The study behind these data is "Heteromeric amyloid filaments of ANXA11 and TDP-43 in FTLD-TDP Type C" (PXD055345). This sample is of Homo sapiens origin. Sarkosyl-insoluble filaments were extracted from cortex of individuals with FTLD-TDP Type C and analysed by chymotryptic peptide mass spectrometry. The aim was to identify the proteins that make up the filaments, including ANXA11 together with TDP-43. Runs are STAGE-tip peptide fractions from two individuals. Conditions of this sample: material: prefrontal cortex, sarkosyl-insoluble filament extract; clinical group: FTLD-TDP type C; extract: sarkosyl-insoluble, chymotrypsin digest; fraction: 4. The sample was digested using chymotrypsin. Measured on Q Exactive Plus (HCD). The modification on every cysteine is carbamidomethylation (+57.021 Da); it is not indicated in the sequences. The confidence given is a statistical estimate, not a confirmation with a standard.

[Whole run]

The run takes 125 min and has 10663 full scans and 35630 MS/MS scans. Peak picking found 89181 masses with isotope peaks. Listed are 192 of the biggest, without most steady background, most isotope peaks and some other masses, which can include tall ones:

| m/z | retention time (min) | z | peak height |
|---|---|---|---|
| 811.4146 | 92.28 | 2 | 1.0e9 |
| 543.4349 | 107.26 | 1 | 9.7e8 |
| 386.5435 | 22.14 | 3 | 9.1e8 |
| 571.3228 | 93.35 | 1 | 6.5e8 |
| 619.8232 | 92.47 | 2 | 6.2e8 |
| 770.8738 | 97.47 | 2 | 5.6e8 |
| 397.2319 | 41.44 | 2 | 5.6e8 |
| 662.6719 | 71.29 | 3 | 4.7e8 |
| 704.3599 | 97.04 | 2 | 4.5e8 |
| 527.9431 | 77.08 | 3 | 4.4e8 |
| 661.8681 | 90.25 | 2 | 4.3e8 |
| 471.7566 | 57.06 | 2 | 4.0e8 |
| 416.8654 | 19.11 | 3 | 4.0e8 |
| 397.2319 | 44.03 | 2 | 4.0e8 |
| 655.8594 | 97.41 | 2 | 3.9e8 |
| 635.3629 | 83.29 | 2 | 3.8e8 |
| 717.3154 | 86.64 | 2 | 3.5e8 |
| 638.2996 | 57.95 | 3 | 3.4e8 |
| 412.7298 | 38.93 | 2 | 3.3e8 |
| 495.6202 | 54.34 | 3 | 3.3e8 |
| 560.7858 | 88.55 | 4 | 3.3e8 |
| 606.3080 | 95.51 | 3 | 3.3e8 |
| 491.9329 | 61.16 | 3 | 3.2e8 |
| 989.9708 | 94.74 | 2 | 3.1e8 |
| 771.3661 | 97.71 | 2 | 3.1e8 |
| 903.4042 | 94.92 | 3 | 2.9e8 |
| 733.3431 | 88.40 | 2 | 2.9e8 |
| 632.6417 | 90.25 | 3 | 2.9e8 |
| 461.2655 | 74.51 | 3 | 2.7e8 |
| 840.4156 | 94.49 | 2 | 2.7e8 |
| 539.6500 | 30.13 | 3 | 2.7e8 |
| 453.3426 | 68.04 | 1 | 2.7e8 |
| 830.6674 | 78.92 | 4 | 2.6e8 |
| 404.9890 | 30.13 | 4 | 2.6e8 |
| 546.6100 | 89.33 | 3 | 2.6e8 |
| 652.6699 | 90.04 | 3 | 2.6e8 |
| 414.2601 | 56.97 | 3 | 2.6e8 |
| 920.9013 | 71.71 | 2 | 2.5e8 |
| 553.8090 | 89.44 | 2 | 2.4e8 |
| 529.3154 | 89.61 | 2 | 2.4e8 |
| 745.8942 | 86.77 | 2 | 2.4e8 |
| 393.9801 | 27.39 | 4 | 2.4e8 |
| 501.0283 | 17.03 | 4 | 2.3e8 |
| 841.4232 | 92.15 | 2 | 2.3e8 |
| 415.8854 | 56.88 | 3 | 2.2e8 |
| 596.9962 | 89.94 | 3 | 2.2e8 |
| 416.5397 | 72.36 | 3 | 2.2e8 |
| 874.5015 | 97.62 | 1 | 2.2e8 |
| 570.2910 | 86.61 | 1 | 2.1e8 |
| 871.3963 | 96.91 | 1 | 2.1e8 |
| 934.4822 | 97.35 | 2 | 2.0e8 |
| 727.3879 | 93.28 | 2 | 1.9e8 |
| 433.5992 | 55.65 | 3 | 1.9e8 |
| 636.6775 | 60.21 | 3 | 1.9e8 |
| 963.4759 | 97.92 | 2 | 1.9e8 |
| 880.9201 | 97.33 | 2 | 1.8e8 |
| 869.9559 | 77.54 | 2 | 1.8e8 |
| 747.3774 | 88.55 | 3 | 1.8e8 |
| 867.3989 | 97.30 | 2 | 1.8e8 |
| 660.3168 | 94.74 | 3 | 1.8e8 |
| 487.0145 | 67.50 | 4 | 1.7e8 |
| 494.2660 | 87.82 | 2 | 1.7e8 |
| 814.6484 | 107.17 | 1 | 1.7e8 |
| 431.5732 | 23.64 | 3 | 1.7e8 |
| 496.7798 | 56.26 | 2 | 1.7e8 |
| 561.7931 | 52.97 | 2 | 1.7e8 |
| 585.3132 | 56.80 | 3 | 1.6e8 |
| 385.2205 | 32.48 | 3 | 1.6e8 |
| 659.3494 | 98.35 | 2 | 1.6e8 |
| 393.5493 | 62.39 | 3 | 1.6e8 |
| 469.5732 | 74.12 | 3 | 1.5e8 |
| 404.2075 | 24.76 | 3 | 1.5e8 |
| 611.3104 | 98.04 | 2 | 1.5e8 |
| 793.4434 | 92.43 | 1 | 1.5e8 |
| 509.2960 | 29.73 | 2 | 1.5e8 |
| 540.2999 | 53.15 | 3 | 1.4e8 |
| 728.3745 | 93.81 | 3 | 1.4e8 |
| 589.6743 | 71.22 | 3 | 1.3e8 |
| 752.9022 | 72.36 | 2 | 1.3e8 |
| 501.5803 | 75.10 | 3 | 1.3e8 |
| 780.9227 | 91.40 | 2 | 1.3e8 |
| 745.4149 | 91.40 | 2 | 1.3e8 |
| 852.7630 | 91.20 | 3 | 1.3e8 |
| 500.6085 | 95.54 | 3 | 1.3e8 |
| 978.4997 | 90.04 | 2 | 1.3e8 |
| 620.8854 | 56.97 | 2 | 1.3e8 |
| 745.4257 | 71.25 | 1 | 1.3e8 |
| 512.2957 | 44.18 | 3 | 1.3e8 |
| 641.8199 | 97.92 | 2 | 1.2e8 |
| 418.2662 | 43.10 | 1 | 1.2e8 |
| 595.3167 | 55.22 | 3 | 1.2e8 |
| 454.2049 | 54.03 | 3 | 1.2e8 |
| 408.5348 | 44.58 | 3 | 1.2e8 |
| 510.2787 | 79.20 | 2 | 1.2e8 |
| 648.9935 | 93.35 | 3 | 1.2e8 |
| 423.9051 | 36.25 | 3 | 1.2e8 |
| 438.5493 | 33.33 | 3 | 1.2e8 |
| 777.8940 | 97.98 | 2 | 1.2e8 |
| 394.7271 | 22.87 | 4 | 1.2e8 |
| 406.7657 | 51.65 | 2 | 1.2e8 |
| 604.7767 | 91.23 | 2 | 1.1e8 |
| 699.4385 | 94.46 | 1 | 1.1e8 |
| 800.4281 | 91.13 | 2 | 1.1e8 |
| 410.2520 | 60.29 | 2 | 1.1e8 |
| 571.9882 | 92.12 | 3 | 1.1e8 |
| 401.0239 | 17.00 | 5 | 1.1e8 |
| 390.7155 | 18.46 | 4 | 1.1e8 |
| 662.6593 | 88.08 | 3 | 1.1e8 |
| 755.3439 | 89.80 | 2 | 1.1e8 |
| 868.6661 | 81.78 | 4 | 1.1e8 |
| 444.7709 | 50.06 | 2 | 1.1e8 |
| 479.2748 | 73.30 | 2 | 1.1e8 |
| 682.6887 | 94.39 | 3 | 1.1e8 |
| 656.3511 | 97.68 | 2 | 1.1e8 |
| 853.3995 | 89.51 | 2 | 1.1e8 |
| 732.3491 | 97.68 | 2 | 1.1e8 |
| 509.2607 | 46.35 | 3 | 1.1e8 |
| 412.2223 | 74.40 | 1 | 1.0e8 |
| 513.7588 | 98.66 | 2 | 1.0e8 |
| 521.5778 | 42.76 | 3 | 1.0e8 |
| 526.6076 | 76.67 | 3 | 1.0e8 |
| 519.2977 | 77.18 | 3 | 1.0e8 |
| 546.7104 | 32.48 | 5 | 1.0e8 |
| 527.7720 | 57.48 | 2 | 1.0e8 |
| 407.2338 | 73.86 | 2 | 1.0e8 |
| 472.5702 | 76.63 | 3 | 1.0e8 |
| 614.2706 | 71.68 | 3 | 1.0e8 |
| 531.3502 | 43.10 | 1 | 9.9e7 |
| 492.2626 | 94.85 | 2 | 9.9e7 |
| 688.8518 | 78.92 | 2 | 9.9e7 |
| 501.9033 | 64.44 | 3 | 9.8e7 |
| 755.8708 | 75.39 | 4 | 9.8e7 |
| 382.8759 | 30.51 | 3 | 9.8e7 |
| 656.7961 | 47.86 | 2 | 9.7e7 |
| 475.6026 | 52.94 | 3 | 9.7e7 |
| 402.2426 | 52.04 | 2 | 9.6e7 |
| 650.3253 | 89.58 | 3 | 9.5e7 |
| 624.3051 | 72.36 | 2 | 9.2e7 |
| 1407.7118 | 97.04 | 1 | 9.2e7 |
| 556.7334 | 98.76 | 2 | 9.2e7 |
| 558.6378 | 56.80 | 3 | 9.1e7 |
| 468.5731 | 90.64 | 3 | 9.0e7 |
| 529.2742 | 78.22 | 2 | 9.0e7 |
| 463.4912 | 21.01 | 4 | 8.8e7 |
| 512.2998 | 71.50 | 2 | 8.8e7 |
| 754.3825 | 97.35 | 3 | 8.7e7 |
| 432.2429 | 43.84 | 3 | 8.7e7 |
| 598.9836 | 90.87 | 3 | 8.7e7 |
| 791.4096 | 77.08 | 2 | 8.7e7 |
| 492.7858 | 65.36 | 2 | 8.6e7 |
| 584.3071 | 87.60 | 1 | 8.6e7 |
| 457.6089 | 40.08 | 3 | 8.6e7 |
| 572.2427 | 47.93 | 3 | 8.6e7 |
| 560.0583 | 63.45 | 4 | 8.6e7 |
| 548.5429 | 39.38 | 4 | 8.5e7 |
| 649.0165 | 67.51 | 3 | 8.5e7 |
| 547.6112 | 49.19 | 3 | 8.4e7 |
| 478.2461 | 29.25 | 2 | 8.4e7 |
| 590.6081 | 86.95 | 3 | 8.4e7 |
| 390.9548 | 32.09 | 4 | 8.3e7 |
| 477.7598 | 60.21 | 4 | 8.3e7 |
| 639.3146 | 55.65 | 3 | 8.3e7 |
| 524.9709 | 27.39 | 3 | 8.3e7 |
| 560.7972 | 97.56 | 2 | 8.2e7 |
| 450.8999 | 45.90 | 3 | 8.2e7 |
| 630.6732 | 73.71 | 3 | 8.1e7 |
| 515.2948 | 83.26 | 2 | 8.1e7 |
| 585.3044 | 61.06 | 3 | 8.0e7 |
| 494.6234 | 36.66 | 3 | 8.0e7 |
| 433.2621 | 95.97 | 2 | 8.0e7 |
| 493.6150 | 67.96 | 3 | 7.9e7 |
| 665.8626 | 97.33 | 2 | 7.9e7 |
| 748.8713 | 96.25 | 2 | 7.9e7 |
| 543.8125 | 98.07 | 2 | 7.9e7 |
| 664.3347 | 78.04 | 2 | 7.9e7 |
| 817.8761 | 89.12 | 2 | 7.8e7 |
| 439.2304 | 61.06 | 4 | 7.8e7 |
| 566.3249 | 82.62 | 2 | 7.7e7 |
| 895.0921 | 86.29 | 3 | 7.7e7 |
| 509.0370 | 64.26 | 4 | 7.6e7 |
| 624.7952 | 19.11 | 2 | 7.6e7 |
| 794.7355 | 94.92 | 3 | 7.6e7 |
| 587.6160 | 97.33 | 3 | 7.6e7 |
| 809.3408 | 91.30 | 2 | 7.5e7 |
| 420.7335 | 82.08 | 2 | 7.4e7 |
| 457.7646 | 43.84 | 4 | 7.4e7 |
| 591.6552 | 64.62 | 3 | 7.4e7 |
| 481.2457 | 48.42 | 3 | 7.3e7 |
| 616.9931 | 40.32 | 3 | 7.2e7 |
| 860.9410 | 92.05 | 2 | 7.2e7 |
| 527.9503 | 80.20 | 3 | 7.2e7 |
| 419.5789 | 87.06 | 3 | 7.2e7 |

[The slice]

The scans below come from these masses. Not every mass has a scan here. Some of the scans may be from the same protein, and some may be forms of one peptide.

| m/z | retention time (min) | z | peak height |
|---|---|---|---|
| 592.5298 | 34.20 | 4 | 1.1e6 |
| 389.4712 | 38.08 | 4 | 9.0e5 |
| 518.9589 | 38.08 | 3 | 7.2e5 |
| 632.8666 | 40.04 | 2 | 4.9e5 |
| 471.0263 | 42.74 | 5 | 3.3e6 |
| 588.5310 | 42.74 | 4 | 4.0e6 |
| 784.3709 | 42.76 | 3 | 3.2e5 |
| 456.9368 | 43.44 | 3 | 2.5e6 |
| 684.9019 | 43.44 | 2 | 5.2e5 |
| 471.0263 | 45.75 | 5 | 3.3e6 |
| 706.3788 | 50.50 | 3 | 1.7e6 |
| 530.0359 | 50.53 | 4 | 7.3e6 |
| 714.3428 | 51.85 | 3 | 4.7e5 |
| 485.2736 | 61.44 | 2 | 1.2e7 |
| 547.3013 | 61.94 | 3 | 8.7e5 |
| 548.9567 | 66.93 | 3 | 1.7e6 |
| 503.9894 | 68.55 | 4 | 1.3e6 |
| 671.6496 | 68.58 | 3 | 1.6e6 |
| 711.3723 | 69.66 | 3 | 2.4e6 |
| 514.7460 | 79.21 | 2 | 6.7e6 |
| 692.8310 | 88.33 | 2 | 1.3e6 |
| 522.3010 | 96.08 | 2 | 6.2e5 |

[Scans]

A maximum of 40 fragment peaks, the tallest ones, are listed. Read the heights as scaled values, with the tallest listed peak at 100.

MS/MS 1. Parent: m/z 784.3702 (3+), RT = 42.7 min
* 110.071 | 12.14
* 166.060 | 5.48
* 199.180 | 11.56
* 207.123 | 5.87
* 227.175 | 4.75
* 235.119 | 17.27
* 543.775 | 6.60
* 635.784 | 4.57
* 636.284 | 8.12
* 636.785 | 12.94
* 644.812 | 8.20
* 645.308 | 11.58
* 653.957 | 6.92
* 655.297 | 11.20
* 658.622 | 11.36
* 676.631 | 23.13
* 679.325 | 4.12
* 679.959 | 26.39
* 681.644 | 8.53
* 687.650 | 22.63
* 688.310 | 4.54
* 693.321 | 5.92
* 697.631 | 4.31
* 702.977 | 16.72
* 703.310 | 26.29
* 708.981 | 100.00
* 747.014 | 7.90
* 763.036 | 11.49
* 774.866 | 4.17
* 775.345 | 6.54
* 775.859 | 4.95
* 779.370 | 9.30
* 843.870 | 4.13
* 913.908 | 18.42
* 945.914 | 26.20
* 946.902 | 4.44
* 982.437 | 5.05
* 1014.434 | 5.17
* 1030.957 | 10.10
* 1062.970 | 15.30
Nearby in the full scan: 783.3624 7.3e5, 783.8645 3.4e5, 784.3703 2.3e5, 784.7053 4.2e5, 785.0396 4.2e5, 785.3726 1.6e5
Match: LLPHGM(+15.99)EGMGPEHSSARPERF (prob. 0.85)
Identified fragments: H immonium = 110.071, a2+ = 199.180, b2+ = 227.175, y9++ = 543.775, y18+++ = 676.631, y19+++ = 708.981, parent-CH4SO+++ = 763.036, y14++ = 779.370, y15++ = 843.870, y17-CH4SO++ = 913.908, y17++ = 945.914, b9+ = 982.437, y18++ = 1014.434, y19++ = 1062.970

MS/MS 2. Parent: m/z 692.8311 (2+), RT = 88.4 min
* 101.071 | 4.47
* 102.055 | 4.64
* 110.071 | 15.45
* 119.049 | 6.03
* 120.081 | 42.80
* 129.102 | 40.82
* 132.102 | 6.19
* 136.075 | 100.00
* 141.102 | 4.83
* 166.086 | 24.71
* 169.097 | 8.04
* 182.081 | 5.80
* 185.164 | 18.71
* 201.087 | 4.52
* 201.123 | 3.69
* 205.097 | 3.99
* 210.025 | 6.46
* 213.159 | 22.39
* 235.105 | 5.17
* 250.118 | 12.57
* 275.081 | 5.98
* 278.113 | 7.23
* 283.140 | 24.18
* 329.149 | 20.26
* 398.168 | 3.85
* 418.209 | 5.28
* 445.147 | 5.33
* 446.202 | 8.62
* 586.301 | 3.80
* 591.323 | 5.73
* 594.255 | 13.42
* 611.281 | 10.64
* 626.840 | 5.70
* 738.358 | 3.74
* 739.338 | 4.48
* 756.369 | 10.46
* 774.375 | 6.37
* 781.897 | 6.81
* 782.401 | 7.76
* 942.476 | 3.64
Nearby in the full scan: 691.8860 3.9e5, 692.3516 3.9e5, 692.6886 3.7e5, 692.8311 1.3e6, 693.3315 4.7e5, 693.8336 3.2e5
Match: IVVNCSTPANYF (prob. 0.99)
Identified fragments: F immonium = 120.081, Y immonium = 136.075, PA-CO internal = 141.102, y1+ = 166.086, PA internal = 169.097, a2+ = 185.164, b2+ = 213.159, NY-CO internal = 250.118, NC internal = 275.081, NY internal = 278.113, PAN internal = 283.140, y2+ = 329.149, PANY internal = 446.202, b5+ = 586.301, y5-NH3+ = 594.255, y5+ = 611.281, b7-H2O+ = 756.369, b7+ = 774.375, b9+ = 942.476

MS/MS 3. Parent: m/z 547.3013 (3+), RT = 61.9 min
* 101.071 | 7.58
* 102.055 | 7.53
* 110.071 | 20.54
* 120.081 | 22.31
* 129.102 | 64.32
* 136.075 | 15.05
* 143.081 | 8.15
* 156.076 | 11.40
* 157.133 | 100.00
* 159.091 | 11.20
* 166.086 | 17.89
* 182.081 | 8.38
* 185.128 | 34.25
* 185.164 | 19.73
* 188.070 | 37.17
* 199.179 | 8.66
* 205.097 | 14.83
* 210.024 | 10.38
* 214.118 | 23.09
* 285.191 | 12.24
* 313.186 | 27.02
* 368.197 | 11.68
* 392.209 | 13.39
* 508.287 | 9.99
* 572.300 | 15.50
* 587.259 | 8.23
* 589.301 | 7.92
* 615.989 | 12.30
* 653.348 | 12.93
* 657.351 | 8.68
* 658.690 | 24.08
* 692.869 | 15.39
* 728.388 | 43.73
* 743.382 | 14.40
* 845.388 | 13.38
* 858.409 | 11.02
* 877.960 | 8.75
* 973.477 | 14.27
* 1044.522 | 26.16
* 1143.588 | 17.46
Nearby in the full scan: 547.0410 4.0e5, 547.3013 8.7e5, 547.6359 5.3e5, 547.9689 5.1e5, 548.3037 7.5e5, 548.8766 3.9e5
Match: AIAAAVVAKDRSPGQW (prob. 0.99)
Identified fragments: Q immonium = 101.071, AA internal = 143.081, a2+ = 157.133, W immonium = 159.091, b2+ = 185.128, y1+ = 205.097, AAA internal = 214.118, AAAV internal = 313.186, y10++ = 572.300, y12++ = 657.351, y13++ = 692.869, y14++ = 728.388, y7+ = 845.388, y8+ = 973.477, y9+ = 1044.522, y10+ = 1143.588

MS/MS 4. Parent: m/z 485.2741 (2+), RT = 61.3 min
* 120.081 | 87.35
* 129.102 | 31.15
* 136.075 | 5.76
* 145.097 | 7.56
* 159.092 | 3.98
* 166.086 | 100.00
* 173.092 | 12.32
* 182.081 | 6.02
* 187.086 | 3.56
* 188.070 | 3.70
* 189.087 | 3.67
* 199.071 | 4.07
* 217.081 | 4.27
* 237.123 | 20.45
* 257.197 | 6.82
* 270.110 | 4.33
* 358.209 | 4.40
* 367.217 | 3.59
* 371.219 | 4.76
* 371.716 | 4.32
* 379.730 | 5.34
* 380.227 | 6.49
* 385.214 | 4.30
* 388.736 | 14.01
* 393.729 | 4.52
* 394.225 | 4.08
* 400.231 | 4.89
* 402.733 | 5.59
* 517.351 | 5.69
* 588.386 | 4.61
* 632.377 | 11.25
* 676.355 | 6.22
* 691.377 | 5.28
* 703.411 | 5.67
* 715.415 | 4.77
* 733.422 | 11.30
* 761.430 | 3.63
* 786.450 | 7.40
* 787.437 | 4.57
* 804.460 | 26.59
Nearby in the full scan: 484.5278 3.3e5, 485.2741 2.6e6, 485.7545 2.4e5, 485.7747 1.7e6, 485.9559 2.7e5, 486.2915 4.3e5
Match: KKFLDTAF (prob. 0.99)
Identified fragments: F immonium = 120.081, TA-CO internal = 145.097, y1+ = 166.086, TA internal = 173.092, DT-CO internal = 189.087, DT-H2O internal = 199.071, DT internal = 217.081, y2+ = 237.123, b2+ = 257.197, b6-H2O++ = 358.209, b6++ = 367.217, b7-H2O++ = 393.729, b7++ = 402.733, b4+ = 517.351, b5+ = 632.377, b6-H2O+ = 715.415, b6+ = 733.422, b7-H2O+ = 786.450, b7-NH3+ = 787.437, b7+ = 804.460

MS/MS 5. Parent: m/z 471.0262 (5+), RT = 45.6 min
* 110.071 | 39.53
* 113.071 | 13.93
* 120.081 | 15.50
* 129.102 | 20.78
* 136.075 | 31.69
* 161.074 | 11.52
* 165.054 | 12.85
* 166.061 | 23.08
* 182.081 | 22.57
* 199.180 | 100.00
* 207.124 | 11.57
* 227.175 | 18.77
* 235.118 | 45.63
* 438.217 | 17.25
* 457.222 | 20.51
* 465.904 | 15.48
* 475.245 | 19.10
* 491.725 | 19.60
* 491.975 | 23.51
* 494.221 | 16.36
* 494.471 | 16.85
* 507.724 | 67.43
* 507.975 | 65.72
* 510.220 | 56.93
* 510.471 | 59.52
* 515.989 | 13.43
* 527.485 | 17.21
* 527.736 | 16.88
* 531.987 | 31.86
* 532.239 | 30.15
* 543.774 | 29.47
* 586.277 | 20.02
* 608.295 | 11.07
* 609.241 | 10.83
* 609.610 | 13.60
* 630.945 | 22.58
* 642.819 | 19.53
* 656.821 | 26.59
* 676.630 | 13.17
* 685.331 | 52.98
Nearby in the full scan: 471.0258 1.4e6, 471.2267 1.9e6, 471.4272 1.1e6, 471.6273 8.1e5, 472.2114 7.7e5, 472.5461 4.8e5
The same neutral mass as scan 1, at another charge, but 3 min later. A modification may sit on another residue here, which would move the fragments between the two sites. Recurring here: that scan's b2+, y9++ and y18+++.
Match: LLPHGMEGM(+15.99)GPEHSSARPERF (prob. 0.55); alternatively LLPHGM(+15.99)EGMGPEHSSARPERF (prob. 0.35)
Identified fragments, assuming the first: H immonium = 110.071, F immonium = 120.081, a2+ = 199.180, b2+ = 227.175, y11+++ = 438.217, y12+++ = 457.222, y8++ = 475.245, b9++ = 491.725, y9++ = 543.774, y10++ = 608.295, PHGMEG internal = 609.241, y17+++ = 630.945, y11++ = 656.821, y18+++ = 676.630, y12++ = 685.331

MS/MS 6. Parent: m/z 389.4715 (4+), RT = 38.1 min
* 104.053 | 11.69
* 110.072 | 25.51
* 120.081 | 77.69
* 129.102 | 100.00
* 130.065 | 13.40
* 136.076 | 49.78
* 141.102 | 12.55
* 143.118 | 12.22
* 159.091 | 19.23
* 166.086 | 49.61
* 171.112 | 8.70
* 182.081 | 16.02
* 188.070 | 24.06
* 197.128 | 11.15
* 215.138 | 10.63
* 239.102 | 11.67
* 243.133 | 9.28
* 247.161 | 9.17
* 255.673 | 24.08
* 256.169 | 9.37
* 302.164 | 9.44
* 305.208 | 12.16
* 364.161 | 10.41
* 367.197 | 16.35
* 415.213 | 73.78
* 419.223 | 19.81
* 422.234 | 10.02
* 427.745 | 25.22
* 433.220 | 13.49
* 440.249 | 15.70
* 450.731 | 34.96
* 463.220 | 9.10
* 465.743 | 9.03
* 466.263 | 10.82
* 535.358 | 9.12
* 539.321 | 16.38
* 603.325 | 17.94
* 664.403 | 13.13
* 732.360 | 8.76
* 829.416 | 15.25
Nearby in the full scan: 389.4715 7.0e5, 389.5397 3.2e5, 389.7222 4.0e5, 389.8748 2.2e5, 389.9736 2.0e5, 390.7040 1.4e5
Match: QIKSVVAPEHVKGY (prob. 0.99)
Identified fragments: H immonium = 110.072, Y immonium = 136.076, y1+ = 182.081, y2+ = 239.102, y5++ = 302.164, PEH internal = 364.161, y3+ = 367.197, y7++ = 415.213, b4-NH3+ = 440.249, y8++ = 450.731, y4+ = 466.263, b5-NH3+ = 539.321, y5+ = 603.325, y6+ = 732.360, y7+ = 829.416

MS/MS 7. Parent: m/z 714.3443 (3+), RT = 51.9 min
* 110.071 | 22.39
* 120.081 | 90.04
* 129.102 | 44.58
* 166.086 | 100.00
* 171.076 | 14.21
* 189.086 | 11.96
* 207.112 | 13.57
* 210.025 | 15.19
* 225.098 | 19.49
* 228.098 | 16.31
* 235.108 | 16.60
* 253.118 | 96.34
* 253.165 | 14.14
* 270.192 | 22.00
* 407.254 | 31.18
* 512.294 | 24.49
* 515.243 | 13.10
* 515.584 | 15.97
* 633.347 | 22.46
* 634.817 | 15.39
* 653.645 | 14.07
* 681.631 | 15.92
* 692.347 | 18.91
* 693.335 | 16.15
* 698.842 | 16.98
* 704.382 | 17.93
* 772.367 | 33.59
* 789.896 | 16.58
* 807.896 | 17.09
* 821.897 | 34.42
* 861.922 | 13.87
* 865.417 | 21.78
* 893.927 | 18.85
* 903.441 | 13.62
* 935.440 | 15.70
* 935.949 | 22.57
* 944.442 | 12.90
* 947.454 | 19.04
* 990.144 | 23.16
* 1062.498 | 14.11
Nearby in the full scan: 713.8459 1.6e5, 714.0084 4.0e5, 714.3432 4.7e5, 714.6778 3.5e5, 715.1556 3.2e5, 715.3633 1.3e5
Match: LRHPEAKSSFDQM(+15.99)VSGTSF picked at isotope +1 (prob. 0.99)
Identified fragments: H immonium = 110.071, F immonium = 120.081, y1+ = 166.086, TS-H2O internal = 171.076, TS internal = 189.086, y2-H2O+ = 235.108, y2+ = 253.118, b2-NH3+ = 253.165, b2+ = 270.192, b3+ = 407.254, b5+ = 633.347, b11++ = 634.817, b12++ = 698.842, b6+ = 704.382, b13++ = 772.367, b14++ = 821.897, b15++ = 865.417, b16++ = 893.927, b17-H2O++ = 935.440, b17-NH3++ = 935.949, b17++ = 944.442

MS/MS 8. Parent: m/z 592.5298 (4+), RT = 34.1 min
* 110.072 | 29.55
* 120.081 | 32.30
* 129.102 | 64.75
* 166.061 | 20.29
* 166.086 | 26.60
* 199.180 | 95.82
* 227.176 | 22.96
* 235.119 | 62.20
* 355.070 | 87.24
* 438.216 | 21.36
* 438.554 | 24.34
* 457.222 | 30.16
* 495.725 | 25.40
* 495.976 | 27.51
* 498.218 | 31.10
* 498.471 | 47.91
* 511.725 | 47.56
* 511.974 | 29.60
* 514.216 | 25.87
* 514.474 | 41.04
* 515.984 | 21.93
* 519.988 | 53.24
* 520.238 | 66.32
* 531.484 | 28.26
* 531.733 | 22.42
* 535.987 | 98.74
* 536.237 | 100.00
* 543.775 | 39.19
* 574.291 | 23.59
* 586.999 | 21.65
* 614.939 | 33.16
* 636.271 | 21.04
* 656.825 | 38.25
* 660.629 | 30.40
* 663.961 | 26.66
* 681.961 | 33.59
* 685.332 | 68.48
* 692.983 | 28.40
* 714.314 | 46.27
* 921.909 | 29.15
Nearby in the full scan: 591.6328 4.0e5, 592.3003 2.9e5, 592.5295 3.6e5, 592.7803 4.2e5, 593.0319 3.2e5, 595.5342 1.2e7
Compared with scan 1, the neutral mass is about 16.00 Da heavier. Recurring here: scan 1's b2+ and y9++. Moved by the same mass, divided by the ion's charge: scan 1's y18+++ to 681.961, y19+++ to 714.314.
Match: LLPHGM(+15.99)EGM(+15.99)GPEHSSARPERF (prob. 0.90)
Identified fragments: H immonium = 110.072, F immonium = 120.081, y1+ = 166.086, a2+ = 199.180, b2+ = 227.176, y11+++ = 438.216, y11+++ iso1 = 438.554, y12+++ = 457.222, y18++++ = 511.725, y18++++ iso1 = 511.974, y19++++ = 535.987, y19++++ iso1 = 536.237, y9++ = 543.775, y17+++ = 636.271, y11++ = 656.825, y18+++ = 681.961, y12++ = 685.332, y19+++ = 714.314

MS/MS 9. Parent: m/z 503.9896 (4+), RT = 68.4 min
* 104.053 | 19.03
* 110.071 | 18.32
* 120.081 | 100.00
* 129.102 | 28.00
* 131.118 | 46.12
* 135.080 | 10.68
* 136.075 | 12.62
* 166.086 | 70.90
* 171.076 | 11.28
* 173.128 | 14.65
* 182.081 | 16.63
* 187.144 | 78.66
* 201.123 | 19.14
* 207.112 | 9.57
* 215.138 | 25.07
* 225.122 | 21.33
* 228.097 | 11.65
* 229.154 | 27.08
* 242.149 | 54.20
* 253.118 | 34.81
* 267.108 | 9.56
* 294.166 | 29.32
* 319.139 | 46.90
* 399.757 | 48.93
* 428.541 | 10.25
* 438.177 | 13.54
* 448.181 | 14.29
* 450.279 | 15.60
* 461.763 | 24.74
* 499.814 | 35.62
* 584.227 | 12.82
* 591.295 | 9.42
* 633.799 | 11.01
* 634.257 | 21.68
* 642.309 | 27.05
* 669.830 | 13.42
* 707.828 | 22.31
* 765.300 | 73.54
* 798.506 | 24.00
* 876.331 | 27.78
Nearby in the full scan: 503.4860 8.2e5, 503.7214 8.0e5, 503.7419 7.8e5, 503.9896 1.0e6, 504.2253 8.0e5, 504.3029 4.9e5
Match: RHPEAKSSFDQMVSGTSF picked at isotope +2 (prob. 0.90)
Identified fragments: M immonium = 104.053, H immonium = 110.071, F immonium = 120.081, y1+ = 166.086, y2+ = 253.118, b2+ = 294.166, b11+++ = 428.541, b5+ = 591.295, b11-NH3++ = 633.799, b11++ = 642.309, b12++ = 707.828

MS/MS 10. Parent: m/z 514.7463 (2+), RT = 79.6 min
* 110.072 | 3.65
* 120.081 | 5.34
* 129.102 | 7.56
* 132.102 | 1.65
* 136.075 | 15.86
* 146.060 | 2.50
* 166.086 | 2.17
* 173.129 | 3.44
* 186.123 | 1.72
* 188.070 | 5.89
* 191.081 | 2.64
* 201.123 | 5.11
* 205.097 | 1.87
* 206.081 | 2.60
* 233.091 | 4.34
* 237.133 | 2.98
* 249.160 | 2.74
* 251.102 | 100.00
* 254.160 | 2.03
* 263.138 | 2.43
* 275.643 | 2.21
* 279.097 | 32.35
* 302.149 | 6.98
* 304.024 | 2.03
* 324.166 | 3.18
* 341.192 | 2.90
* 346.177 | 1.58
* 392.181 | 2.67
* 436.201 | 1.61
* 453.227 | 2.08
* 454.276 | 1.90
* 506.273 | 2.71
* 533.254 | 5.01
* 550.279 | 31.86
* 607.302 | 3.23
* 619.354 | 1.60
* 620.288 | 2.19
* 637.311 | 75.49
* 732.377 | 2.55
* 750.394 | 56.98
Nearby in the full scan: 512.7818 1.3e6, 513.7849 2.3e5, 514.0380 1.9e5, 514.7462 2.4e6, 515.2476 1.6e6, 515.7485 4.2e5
Match: DYISPRFM (prob. 0.99)
Identified fragments: F immonium = 120.081, Y immonium = 136.075, IS-CO internal = 173.129, IS internal = 201.123, a2+ = 251.102, PR internal = 254.160, y4++ = 275.643, b2+ = 279.097, SPR internal = 341.192, b3+ = 392.181, y3-NH3+ = 436.201, y3+ = 453.227, ISPR internal = 454.276, y4-NH3+ = 533.254, y4+ = 550.279, y5-NH3+ = 620.288, y5+ = 637.311, y6+ = 750.394

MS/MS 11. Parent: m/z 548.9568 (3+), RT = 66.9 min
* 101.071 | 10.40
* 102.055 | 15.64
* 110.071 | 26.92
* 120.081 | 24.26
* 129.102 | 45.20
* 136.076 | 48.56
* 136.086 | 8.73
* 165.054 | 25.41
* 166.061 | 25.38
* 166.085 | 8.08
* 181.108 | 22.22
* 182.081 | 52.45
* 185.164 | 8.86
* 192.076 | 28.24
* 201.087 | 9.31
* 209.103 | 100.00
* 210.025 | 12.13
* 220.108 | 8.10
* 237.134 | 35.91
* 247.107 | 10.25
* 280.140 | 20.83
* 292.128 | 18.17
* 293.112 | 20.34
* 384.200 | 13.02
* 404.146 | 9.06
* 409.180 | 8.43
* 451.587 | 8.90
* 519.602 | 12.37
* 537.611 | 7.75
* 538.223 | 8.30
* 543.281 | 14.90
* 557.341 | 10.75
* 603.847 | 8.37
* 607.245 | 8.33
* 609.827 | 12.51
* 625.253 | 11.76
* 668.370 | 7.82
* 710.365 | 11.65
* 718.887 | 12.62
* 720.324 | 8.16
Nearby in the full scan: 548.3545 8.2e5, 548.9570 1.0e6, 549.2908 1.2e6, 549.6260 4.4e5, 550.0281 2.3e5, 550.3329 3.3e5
Match: AHAEESIKKLVEQY (prob. 0.99)
Identified fragments: Q immonium = 101.071, E immonium = 102.055, H immonium = 110.071, Y immonium = 136.076, a2+ = 181.108, y1+ = 182.081, AE internal = 201.087, b2+ = 209.103, b3+ = 280.140, y2-H2O+ = 292.128, y2-NH3+ = 293.112, b4+ = 409.180, b5+ = 538.223, parent-NH3+++ = 543.281, b11++ = 603.847, b6-H2O+ = 607.245, b6+ = 625.253, b12++ = 668.370, y12-NH3++ = 710.365, y12++ = 718.887, b7-H2O+ = 720.324

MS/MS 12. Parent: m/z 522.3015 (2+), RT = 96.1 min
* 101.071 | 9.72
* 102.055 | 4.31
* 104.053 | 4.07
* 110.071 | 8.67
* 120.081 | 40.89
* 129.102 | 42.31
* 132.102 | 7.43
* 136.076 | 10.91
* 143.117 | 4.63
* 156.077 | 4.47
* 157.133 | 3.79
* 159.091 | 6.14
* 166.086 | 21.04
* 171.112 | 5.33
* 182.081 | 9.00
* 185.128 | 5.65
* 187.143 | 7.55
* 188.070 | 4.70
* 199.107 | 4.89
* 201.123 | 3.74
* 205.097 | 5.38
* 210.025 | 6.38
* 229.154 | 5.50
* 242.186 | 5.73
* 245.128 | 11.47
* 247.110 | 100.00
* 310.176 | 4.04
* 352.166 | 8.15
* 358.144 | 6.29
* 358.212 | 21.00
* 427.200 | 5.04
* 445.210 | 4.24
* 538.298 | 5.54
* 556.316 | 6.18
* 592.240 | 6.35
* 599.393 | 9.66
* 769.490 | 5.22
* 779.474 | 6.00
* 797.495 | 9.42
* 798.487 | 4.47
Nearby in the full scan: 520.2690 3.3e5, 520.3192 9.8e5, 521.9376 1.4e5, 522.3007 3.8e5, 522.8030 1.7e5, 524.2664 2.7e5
Match: KLPFLPTPM (prob. 0.65)
Identified fragments: M immonium = 104.053, F immonium = 120.081, PT-CO internal = 171.112, PT internal = 199.107, b2+ = 242.186, PF internal = 245.128, y2+ = 247.110, LPF internal = 358.212, y4-H2O+ = 427.200, y4+ = 445.210, PFLPT internal = 556.316, b5+ = 599.393, b7-H2O+ = 779.474, b7+ = 797.495

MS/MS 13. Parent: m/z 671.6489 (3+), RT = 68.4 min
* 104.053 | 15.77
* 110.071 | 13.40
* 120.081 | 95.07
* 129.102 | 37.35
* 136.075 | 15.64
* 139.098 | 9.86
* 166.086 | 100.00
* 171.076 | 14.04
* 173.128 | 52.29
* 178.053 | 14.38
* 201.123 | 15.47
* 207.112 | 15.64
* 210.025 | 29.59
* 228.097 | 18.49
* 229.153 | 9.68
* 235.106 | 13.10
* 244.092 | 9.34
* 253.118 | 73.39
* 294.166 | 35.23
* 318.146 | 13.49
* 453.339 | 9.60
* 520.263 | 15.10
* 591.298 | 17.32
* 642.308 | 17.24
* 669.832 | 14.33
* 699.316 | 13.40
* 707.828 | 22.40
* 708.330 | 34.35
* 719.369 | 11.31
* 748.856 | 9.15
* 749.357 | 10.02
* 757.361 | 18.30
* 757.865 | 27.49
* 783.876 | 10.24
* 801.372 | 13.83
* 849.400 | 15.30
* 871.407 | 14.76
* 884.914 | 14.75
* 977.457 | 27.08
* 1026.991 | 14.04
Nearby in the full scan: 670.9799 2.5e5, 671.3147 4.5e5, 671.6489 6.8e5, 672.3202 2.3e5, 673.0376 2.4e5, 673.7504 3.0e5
Match: RHPEAKSSFDQMVSGTSF picked at isotope +2 (prob. 0.90)
Identified fragments: M immonium = 104.053, H immonium = 110.071, F immonium = 120.081, y1+ = 166.086, y2-H2O+ = 235.106, DQ internal = 244.092, y2+ = 253.118, b2+ = 294.166, MVS internal = 318.146, b4+ = 520.263, b5+ = 591.298, b11++ = 642.308, b12-NH3++ = 699.316, b12++ = 707.828, b12++ iso1 = 708.330, b13++ = 757.361, b13++ iso1 = 757.865, b16-NH3++ = 871.407

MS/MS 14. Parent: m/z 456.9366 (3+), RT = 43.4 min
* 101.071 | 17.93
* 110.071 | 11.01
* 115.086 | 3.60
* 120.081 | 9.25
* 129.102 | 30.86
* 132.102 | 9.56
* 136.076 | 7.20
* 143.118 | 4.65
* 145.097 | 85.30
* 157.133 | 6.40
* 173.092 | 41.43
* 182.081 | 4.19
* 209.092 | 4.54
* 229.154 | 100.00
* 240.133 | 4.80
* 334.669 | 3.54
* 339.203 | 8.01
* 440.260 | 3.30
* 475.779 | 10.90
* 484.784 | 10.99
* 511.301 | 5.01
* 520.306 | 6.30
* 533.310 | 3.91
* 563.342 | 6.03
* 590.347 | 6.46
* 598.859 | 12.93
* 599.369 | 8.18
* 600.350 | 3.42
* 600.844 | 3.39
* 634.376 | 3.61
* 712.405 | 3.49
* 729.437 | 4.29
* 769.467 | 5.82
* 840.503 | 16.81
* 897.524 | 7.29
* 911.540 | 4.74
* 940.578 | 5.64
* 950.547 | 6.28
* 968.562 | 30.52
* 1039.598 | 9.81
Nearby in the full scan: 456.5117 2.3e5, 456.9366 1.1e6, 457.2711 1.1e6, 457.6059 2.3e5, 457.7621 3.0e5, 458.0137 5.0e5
Match: TAASVIRNAKQPL (prob. 0.90)
Identified fragments: Q immonium = 101.071, y1+ = 132.102, a2+ = 145.097, b2+ = 173.092, y2+ = 229.154, y3-H2O+ = 339.203, y10++ = 563.342, y11-NH3++ = 590.347, y11++ = 598.859, y12++ = 634.376

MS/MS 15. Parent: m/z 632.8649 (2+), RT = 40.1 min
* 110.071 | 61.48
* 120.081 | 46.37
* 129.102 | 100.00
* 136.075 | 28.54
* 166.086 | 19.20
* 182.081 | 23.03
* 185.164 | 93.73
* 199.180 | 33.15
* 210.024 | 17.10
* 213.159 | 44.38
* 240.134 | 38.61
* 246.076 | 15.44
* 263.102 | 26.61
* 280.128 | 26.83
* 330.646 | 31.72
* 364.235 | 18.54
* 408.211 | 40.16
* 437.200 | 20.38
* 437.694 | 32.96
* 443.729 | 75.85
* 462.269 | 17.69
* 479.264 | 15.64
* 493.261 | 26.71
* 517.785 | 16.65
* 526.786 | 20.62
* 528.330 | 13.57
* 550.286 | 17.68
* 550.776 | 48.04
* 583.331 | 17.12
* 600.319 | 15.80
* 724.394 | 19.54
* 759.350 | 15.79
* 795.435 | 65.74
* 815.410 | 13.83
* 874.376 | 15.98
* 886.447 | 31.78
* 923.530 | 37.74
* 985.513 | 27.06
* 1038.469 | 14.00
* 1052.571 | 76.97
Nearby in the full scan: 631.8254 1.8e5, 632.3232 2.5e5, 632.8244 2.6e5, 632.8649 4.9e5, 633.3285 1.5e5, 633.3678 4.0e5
Match: VIEKAVRSSIY (prob. 0.99)
Identified fragments: Y immonium = 136.075, y1+ = 182.081, a2+ = 185.164, b2+ = 213.159, y8++ = 462.269, y9-H2O++ = 517.785, y9++ = 526.786, y10++ = 583.331, y6+ = 724.394, y7+ = 795.435, y8+ = 923.530, y9+ = 1052.571

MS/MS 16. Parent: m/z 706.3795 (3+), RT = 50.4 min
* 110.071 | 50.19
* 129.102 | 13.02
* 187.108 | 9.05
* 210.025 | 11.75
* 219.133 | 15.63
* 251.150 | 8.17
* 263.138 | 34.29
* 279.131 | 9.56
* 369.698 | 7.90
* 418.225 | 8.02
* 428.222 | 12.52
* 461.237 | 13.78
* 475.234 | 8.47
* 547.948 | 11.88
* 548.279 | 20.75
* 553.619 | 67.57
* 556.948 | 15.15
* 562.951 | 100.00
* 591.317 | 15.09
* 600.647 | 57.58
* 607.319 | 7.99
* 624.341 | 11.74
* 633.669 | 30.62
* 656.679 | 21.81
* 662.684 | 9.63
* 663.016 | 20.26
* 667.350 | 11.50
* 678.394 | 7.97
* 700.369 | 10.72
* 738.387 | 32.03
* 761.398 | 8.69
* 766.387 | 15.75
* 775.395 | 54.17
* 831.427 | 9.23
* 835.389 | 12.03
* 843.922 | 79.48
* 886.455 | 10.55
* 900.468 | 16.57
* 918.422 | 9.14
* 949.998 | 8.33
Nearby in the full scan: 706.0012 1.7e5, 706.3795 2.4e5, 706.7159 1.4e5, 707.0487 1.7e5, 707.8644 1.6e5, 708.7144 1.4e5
Match: VGRDPAAAPATGNRNTHLVSL (prob. 0.99)
Identified fragments: H immonium = 110.071, a2+ = 129.102, VS internal = 187.108, y2+ = 219.133, HL internal = 251.150, b5++ = 263.138, b8++ = 369.698, b9++ = 418.225, b4+ = 428.222, b7+ = 667.350, parent-H2O+++ = 700.369, b8+ = 738.387, y15++ = 761.398, b16-H2O++ = 766.387, b16++ = 775.395, b17++ = 843.922, b18++ = 900.468, b19++ = 949.998

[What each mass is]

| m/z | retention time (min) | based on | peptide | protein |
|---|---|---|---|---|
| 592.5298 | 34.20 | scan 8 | LLPHGM(+15.99)EGM(+15.99)GPEHSSARPERF | OGDHL (or a close relative) |
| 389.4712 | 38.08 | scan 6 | QIKSVVAPEHVKGY | SUPT5H |
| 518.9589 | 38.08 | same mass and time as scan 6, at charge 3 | QIKSVVAPEHVKGY | SUPT5H |
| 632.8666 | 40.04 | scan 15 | VIEKAVRSSIY | HACL1 |
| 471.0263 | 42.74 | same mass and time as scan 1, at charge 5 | LLPHGM(+15.99)EGMGPEHSSARPERF | OGDHL (or a close relative) |
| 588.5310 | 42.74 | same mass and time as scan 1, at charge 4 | LLPHGM(+15.99)EGMGPEHSSARPERF | OGDHL (or a close relative) |
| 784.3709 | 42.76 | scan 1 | LLPHGM(+15.99)EGMGPEHSSARPERF | OGDHL (or a close relative) |
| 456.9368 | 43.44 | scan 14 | TAASVIRNAKQPL | HACL1 |
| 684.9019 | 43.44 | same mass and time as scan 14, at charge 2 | TAASVIRNAKQPL | HACL1 |
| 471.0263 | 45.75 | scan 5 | LLPHGMEGM(+15.99)GPEHSSARPERF (site uncertain) | OGDHL (or a close relative) |
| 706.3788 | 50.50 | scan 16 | VGRDPAAAPATGNRNTHLVSL | OGDHL |
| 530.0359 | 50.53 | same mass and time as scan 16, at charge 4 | VGRDPAAAPATGNRNTHLVSL | OGDHL |
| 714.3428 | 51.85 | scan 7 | LRHPEAKSSFDQM(+15.99)VSGTSF picked at isotope +1 | OGDHL |
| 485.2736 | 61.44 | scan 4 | KKFLDTAF | OGDHL |
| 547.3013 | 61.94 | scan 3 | AIAAAVVAKDRSPGQW | HACL1 |
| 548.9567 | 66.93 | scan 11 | AHAEESIKKLVEQY | HACL1 |
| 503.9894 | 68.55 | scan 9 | RHPEAKSSFDQMVSGTSF picked at isotope +2 | OGDHL |
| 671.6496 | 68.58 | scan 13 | RHPEAKSSFDQMVSGTSF picked at isotope +2 | OGDHL |
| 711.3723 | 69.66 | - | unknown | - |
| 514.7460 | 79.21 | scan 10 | DYISPRFM | OGDHL |
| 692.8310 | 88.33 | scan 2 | IVVNCSTPANYF | OGDHL |
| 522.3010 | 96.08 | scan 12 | KLPFLPTPM (uncertain) | HACL1, if the peptide is right |

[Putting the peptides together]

- Scans 1, 2, 4, 5, 7, 8, 9, 10, 13 and 16: 7 peptides of 2-oxoglutarate dehydrogenase-like, mitochondrial (OGDHL, Q9ULD0). These scans cover residues 765-785, 814-825, 849-867, 953-960 and 972-1000 of its 1010 residues. 1 of the peptides could also come from a close relative.
- Scans 3, 11, 14 and 15: 4 peptides of 2-hydroxyacyl-CoA lyase 1 (HACL1, Q9UJ83). These scans cover residues 150-160, 205-217, 227-240 and 433-448 of its 578 residues. Scan 12 may belong here too.